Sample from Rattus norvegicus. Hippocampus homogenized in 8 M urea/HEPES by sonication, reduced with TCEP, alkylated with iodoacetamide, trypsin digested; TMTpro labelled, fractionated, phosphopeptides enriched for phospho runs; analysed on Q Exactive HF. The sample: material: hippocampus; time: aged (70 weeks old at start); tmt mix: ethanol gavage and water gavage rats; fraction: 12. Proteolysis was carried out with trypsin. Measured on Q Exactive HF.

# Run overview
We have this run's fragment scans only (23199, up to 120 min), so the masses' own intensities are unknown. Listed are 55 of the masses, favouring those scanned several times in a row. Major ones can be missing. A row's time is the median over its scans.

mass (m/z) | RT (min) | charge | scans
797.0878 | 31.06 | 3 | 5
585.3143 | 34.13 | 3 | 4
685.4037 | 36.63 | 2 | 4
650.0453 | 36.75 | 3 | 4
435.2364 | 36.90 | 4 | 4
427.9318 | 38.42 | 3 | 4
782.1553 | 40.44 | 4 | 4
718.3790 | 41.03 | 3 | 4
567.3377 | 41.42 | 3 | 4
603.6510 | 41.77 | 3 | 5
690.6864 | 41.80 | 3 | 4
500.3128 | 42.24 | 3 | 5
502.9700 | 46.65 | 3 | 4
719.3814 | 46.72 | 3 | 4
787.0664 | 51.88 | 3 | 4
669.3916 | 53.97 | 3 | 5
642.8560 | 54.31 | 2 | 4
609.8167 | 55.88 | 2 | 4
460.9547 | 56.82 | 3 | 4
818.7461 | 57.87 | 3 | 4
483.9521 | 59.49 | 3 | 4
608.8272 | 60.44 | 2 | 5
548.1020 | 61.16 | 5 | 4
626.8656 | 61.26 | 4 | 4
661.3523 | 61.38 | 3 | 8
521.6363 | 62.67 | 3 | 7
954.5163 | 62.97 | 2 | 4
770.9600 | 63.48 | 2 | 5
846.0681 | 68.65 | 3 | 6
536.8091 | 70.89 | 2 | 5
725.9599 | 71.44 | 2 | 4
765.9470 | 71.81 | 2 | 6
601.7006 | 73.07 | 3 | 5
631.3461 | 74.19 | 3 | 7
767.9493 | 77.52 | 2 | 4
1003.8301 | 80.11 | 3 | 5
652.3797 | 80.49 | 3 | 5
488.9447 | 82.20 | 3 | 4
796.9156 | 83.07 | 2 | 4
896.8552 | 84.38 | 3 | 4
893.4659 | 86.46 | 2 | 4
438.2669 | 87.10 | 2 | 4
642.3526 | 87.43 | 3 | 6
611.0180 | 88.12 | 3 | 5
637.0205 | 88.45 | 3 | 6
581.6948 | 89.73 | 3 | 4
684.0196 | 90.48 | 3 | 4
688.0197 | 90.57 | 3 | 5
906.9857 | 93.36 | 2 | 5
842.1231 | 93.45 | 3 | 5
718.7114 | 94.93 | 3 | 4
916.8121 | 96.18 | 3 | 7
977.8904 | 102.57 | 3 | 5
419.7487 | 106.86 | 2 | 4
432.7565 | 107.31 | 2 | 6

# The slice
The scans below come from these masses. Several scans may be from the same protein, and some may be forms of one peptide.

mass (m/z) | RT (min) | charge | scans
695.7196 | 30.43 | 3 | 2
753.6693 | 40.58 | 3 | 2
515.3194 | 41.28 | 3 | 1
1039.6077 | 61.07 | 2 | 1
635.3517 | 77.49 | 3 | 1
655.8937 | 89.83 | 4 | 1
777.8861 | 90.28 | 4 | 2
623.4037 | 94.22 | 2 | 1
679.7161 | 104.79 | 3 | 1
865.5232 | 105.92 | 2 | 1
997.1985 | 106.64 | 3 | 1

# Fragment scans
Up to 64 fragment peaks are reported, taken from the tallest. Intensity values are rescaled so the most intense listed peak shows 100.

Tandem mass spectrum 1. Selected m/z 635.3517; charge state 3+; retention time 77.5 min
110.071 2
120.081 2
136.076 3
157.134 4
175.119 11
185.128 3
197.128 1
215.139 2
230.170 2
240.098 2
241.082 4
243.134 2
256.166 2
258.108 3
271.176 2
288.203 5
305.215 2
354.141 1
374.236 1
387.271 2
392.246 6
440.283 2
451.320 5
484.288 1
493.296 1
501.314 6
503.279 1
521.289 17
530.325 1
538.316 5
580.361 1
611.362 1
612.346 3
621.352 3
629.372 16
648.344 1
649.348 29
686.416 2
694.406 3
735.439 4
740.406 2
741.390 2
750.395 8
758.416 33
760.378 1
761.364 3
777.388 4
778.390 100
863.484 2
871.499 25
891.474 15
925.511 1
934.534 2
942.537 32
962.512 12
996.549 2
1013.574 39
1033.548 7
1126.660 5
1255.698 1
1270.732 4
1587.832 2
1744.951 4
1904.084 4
Peak identities: y1 +R 175.119, y2 +I 288.203, y3 +V 387.271, y4 +N 501.314, y5 +Q 629.372, y6 +E 758.416, y7 +L 871.499, y8 +A 942.537, y9 +A 1013.574, y10 +I 1126.660, y11 +E 1255.698, b1 +(tmtpro)-S 392.246, b2 +E 521.289, b3 +Q 649.348, b4 +E 778.390, b5 +I 891.474, b6 +A 962.512, b7 +A 1033.548, y2-NH3 271.176, y4-NH3 484.288, y5-NH3 612.346, y6-H2O 740.406, y6-NH3 741.390, y8-NH3 925.511, y9-NH3 996.549, b2-H2O 503.279, b4-H2O 760.378, b4-NH3 761.364, a2 493.296, a3 621.352, a4 750.395, a5 863.484, internal-IA-CO 157.134, internal-IA 185.128, internal-EI-CO 215.139, internal-EQ-H2O 240.098, internal-EI 243.134, internal-IAA 256.166, internal-EQ 258.108, cleaved tag 305.215
First choice: (tmtpro)-SEQEIAALEQNVIR (99%)

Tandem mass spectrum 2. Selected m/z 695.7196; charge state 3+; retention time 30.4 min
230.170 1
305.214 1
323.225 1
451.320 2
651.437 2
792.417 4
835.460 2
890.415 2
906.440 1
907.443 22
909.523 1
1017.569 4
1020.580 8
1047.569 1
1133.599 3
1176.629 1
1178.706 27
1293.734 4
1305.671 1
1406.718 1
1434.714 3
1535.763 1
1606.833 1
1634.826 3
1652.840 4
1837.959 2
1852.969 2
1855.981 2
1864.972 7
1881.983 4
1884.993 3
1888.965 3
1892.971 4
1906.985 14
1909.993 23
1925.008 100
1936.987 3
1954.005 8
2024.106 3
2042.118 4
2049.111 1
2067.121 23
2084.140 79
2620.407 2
Peak identities: y1 +K(tmtpro) 451.320, y3 +TV 651.437, y5 +EE 909.523, y7 +LR 1178.706, y8 +D 1293.734, b4 792.417, b5 +D 907.443, b7 +LR 1176.629, b8 +E 1305.671, b9 +E 1434.714, b10 +T 1535.763, b11 +V 1634.826, b5-NH3 890.415, a9 1406.718, a11 1606.833, cleaved tag 305.214
First choice: (tmtpro)-SERDDLREETVK(tmtpro) (99%)

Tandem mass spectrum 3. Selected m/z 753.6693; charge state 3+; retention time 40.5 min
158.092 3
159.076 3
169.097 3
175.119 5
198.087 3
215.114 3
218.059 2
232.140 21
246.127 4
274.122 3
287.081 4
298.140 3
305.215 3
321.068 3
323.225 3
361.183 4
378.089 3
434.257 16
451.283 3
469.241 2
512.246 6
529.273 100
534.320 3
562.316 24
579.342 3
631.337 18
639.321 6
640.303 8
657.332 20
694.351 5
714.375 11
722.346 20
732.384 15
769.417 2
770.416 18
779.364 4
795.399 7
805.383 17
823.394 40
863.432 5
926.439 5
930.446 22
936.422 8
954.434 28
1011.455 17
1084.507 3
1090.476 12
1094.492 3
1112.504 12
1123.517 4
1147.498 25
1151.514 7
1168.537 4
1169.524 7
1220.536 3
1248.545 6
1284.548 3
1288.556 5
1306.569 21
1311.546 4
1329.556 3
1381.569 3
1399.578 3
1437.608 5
Peak identities: y1 +R 175.119, y2 +G 232.140, y3 +E 361.183, y5 +PA 529.273, y6 +Q 657.332, y7 +L 770.416, y8 +C(cam) 930.446, y9 +C(cam) 1090.476, y10 +G 1147.498, y11 +T 1248.545, b1 +(tmtpro)-E 434.257, b2 +Q 562.316, b3 +C(cam) 722.346, b4 +T 823.394, b5 +M 954.434, b6 +G 1011.455, b7 +T 1112.504, b8 +G 1169.524, b9 +C(cam) 1329.556, y1-NH3 158.092, y2-NH3 215.114, y5-NH3 512.246, y6-H2O 639.321, y6-NH3 640.303, b4-H2O 805.383, b5-H2O 936.422, b7-H2O 1094.492, b8-H2O 1151.514, b9-H2O 1311.546, a2 534.320, a3 694.351, a4 795.399, a5 926.439, a7 1084.507, internal-GT 159.076, internal-PA 169.097, internal-GC(cam) 218.059, internal-C(cam)L-CO 246.127, internal-C(cam)L 274.122, internal-PAE 298.140, internal-C(cam)C(cam) 321.068, internal-GC(cam)C(cam) 378.089, cleaved tag 305.215
First choice: (tmtpro)-EQC(cam)TMGTGC(cam)C(cam)LQPAEGR (99%)

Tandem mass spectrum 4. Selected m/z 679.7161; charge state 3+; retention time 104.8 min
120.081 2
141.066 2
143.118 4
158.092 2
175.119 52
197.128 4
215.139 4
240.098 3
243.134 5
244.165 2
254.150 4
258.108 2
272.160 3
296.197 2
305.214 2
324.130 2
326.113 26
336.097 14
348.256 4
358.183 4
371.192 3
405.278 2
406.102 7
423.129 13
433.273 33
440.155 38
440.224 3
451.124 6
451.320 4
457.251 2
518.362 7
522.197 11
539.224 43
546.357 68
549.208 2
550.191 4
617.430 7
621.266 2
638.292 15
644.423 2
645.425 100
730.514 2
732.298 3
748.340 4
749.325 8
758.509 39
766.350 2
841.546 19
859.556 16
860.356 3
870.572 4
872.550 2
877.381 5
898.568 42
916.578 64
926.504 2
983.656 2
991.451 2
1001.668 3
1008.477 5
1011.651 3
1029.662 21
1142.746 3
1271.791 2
Peak identities: y1 +R 175.119, y2 +C(triox) 326.113, y3 +N 440.155, y4 +V 539.224, y5 +V 638.292, y6 +Q 766.350, y8 +LE 1008.477, b1 +(tmtpro)-Q 433.273, b2 +I 546.357, b3 +V 645.425, b4 +L 758.509, b5 +T 859.556, b6 +G 916.578, b7 +I 1029.662, b8 +L 1142.746, b9 +E 1271.791, y1-NH3 158.092, y3-NH3 423.129, y4-NH3 522.197, y5-NH3 621.266, y6-NH3 749.325, y7-H2O 877.381, y8-NH3 991.451, b5-H2O 841.546, b6-H2O 898.568, b7-H2O 1011.651, a1 405.278, a2 518.362, a3 617.430, a4 730.514, a7 1001.668, internal-LT-H2O 197.128, internal-LT 215.139, internal-EQ-H2O 240.098, internal-LE 243.134, internal-LTG-H2O 254.150, internal-EQ 258.108, internal-LTG 272.160, internal-LEQ 371.192, cleaved tag 305.214
First choice: (tmtpro)-QIVLTGILEQVVNC(triox)R (90%)

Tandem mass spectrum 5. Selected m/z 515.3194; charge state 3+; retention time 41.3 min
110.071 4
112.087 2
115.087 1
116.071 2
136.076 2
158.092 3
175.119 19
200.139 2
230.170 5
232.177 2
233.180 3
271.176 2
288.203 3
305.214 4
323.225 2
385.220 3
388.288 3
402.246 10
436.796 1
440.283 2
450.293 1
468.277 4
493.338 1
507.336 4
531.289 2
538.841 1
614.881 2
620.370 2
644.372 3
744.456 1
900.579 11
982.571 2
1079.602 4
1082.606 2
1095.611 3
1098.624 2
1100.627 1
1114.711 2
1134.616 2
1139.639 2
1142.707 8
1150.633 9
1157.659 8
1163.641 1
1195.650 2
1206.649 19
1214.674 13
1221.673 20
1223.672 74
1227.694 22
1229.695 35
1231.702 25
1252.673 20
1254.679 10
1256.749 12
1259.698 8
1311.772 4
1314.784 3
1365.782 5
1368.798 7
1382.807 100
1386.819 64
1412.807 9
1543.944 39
Peak identities: y1 +R 175.119, y2 +I 288.203, y3 +N 402.246, y4 +E 531.289, y5 +I 644.372, y6++ +K(tmtpro) 538.841, b1 +(tmtpro)-Y 468.277, b2 +K(tmtpro) 900.579, b3++ +I 507.336, b4 +E 1142.707, b5 +N 1256.749, y1-NH3 158.092, y2-NH3 271.176, y3-NH3 385.220, b5-NH3++ 620.370, a1 440.283, a4 1114.711, prec 1543.944, immonium R-NH3 112.087, immonium Y 136.076, cleaved tag 305.214
First choice: (tmtpro)-YK(tmtpro)IENIR (90%)

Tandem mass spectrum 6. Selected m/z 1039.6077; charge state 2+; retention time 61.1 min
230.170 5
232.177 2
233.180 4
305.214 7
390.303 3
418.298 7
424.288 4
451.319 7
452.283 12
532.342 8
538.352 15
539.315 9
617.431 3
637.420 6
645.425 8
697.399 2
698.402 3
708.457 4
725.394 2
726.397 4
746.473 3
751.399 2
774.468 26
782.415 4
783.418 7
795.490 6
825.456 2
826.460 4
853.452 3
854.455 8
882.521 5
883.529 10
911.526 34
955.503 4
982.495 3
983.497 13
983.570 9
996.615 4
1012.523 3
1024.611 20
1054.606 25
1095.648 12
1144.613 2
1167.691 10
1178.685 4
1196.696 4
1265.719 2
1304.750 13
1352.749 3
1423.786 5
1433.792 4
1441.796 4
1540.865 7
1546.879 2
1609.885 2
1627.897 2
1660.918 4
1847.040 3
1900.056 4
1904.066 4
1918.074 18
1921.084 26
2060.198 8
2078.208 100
Peak identities: y1 +K(tmtpro) 451.319, y2 +S 538.352, y3 +V 637.420, y4 +A 708.457, y5 +S 795.490, y6 +S 882.521, y7 +T 983.570, y8 +A 1054.606, y9 +I 1167.691, y10 +H 1304.750, y11 +E 1433.792, y12 +L 1546.879, y13 +N 1660.918, b1 +(tmtpro)-L 418.298, b2 +N 532.342, b3 +L 645.425, b4 +E 774.468, b5 +H 911.526, b6 +I 1024.611, b7 +A 1095.648, b8 +T 1196.696, b11 +SSA 1441.796, b12 +V 1540.865, b13 +S 1627.897, b8-H2O 1178.685, b9-H2O 1265.719, b10-H2O 1352.749, b11-H2O 1423.786, b13-H2O 1609.885, a1 390.303, a3 617.431, a4 746.473, a5 883.529, a6 996.615, prec 2078.208, cleaved tag 305.214
First choice: (tmtpro)-LNLEHIATSSAVSK(tmtpro) (99%)

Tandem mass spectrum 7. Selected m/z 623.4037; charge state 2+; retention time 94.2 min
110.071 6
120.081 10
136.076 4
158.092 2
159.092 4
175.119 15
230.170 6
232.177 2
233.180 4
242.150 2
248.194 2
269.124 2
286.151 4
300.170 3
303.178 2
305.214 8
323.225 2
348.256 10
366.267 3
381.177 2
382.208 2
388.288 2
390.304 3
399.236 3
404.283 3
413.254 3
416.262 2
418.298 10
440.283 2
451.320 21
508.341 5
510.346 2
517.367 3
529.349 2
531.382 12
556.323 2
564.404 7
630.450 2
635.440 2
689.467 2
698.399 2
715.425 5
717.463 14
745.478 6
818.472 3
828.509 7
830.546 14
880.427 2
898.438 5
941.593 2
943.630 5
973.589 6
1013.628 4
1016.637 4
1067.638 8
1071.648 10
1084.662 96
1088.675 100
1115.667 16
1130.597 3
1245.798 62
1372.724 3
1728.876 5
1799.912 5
Peak identities: y1 +R 175.119, y2 +Q 303.178, y3 +L 416.262, y4 +L 529.349, y5 +W 715.425, y6 +L 828.509, b1 +(tmtpro)-L 418.298, b2 +L 531.382, b3 +W 717.463, b4 +L 830.546, b5 +L 943.630, y1-NH3 158.092, y2-NH3 286.151, y3-NH3 399.236, y5-NH3 698.399, a1 390.304, a3 689.467, prec 1245.798, immonium W 159.092, cleaved tag 305.214
First choice: (tmtpro)-LLWLLQR (99%)

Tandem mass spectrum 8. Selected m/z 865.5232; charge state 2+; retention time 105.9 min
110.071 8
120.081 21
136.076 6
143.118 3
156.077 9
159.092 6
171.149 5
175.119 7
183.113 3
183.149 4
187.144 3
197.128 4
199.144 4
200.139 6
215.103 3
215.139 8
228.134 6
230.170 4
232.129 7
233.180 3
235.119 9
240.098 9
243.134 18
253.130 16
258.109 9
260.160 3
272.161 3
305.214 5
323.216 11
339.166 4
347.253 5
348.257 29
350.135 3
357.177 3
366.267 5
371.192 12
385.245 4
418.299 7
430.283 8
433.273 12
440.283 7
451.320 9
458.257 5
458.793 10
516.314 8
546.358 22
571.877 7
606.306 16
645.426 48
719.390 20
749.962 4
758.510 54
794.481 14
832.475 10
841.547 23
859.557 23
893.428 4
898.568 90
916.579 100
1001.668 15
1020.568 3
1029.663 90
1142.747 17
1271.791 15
Compared with scan 4, this peptide measures about 307.09 Da lighter. Shared peaks include that scan's b2, b3, b4, b5, b6, b7, b8 and b9. Moved by the same mass: that scan's y4 to 232.129 (y2 here).
Peak identities: y2 +VN 232.129, b1 +(tmtpro)-Q 433.273, b2 +I 546.358, b3 +V 645.426, b4 +L 758.510, b5 +T 859.557, b6 +G 916.579, b7 +I 1029.663, b8 +L 1142.747, b9 +E 1271.791, y2-NH3 215.103, b5-H2O 841.547, b6-H2O 898.568, a7 1001.668, internal-VV-CO 171.149, internal-LT-CO 187.144, internal-LT-H2O 197.128, internal-VV 199.144, internal-QV-CO 200.139, internal-LT 215.139, internal-QV 228.134, internal-EQ-H2O 240.098, internal-LE 243.134, internal-EQ 258.109, internal-LTG 272.161, internal-EQV-H2O 339.166, internal-EQV 357.177, internal-LEQ 371.192, internal-LTGI 385.245, cleaved tag 305.214
First choice: (tmtpro)-QIVLTGILEQVVN (99%)

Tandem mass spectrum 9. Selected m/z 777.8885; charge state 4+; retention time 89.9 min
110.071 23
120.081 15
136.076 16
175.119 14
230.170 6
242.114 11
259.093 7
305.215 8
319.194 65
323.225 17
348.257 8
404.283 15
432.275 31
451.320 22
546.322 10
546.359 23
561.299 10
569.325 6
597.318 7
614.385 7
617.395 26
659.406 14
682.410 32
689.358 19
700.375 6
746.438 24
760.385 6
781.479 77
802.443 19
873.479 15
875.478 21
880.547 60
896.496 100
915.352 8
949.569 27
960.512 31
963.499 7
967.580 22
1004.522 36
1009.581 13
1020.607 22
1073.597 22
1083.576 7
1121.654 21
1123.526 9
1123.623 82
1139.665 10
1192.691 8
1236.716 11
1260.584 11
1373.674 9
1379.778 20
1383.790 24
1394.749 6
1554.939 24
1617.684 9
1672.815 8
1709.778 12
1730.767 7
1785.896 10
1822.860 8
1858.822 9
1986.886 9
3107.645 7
Peak identities: y1 +R 175.119, y5 561.299, y6 +Q 689.358, y7 +I 802.443, y8 +A 873.479, y9 +S 960.512, y10 +L 1073.597, b2 +(tmtpro)-QL 546.359, b3 +A 617.395, b4 +E 746.438, b5 +E 875.478, b6 +E 1004.522, y14-H2O++ 700.375, cleaved tag 305.215
First choice: (tmtpro)-QLAEEEPMDTDQGSTVLSAIQSEVAR (90%)

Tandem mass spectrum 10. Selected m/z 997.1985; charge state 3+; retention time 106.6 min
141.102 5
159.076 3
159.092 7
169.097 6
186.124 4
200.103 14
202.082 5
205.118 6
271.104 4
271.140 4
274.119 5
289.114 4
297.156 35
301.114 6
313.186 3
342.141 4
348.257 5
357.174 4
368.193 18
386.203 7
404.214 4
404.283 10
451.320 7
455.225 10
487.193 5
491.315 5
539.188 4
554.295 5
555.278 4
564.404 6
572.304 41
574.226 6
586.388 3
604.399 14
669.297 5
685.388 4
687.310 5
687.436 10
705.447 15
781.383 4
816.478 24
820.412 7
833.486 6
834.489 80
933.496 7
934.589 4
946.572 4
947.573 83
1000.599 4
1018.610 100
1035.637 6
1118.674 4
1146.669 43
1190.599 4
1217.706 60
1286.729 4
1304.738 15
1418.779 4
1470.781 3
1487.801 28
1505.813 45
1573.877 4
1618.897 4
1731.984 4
Peak identities: y2 +SV 205.118, y4 +QA 404.214, y6 +PA 572.304, y7 +L 685.388, b1 +(tmtpro)-V 404.283, b2 +S 491.315, b3 +I 604.399, b4 +T 705.447, b5 +E 834.489, b6 +L 947.573, b7 +A 1018.610, b8 +Q 1146.669, b9 +A 1217.706, b10 +S 1304.738, b11 +N 1418.779, b12 +S 1505.813, b13 +L 1618.897, b14 +I 1731.984, y4-H2O 386.203, y6-H2O 554.295, y6-NH3 555.278, b3-H2O 586.388, b4-H2O 687.436, b5-H2O 816.478, b7-H2O 1000.599, b10-H2O 1286.729, b12-H2O 1487.801, a8 1118.674, internal-PA-CO 141.102, internal-AS 159.076, internal-PA 169.097, internal-AQ 200.103, internal-SN 202.082, internal-SNS-H2O 271.104, internal-AQA 271.140, internal-SW 274.119, internal-SNS 289.114, internal-PAQ 297.156, internal-GQD 301.114, internal-LAQ 313.186, internal-QDL 357.174, internal-PAQA 368.193, internal-PAQAS 455.225, internal-WGQD 487.193, immonium W 159.092
First choice: (tmtpro)-VSITELAQASNSLISWGQDLPAQASV (99%)

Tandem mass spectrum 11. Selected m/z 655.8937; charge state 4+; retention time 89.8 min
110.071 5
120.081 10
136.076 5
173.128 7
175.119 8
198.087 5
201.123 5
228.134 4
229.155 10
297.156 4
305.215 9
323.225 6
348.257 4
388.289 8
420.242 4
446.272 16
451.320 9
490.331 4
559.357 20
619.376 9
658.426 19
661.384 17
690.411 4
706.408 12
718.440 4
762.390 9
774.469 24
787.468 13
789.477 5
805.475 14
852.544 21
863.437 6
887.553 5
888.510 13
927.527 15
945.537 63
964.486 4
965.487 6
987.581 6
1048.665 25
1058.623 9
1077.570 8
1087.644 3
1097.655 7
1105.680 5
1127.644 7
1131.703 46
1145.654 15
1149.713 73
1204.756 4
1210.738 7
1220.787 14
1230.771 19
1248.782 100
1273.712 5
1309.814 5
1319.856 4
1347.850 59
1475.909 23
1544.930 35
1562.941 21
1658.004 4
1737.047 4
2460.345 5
Peak identities: y1 +R 175.119, y4 +GTL 446.272, y5 +I 559.357, y6 +V 658.426, y7 +E 787.468, y8 +T 888.510, y9 +G 945.537, y10 +I 1058.623, y11 +S 1145.654, y12 +Q 1273.712, b1 +(tmtpro)-D 420.242, b2 +K(tmtpro) 852.544, b4 +PV 1048.665, b5 +T 1149.713, b6 +V 1248.782, b7 +V 1347.850, b8 +Q 1475.909, b9 +S 1562.941, y9-H2O 927.527, y11-H2O 1127.644, b5-H2O 1131.703, b6-H2O 1230.771, b9-H2O 1544.930, b10-H2O 1658.004, a6 1220.787, a7 1319.856, internal-VT-CO 173.128, internal-VT 201.123, internal-VQ 228.134, cleaved tag 305.215
First choice: (tmtpro)-DK(tmtpro)PVTVVQSIGTEVIGTLR (99%)

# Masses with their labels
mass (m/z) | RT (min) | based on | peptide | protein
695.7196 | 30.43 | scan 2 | (tmtpro)-SERDDLREETVK(tmtpro) | Lrrfip1
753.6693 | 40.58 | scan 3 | (tmtpro)-EQC(cam)TMGTGC(cam)C(cam)LQPAEGR | Tnc
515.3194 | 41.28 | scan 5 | (tmtpro)-YK(tmtpro)IENIR | Uchl5
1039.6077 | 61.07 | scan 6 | (tmtpro)-LNLEHIATSSAVSK(tmtpro) | Vps35
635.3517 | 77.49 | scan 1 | (tmtpro)-SEQEIAALEQNVIR | Lrrfip1
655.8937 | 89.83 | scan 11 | (tmtpro)-DK(tmtpro)PVTVVQSIGTEVIGTLR | Hepacam
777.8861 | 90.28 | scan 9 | (tmtpro)-QLAEEEPMDTDQGSTVLSAIQSEVAR | Uchl5
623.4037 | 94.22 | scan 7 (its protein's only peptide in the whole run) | (tmtpro)-LLWLLQR | Lingo2 (rests on one peptide)
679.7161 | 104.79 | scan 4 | (tmtpro)-QIVLTGILEQVVNC(triox)R | Vps35
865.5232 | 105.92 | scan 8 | (tmtpro)-QIVLTGILEQVVN | Vps35
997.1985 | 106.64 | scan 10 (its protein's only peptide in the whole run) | (tmtpro)-VSITELAQASNSLISWGQDLPAQASV | Ddrgk1 (rests on one peptide)

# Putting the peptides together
- Scans 1 and 2: 2 peptides of LRR binding FLII interacting protein 1 (Lrrfip1, A0A8I6A6Y5). These scans cover residues 460-471 and 597-610 of its 678 residues.
- Scans 4, 6 and 8: 3 peptides of Vacuolar protein sorting-associated protein 35 (Vps35, A0A8I6AI89). These scans cover residues 240-254 and 383-396 of its 796 residues.
- Scans 5 and 9: 2 peptides of Ubiquitin carboxyl-terminal hydrolase (Uchl5, A6ICP4). These scans cover residues 241-266 and 281-287 of its 329 residues.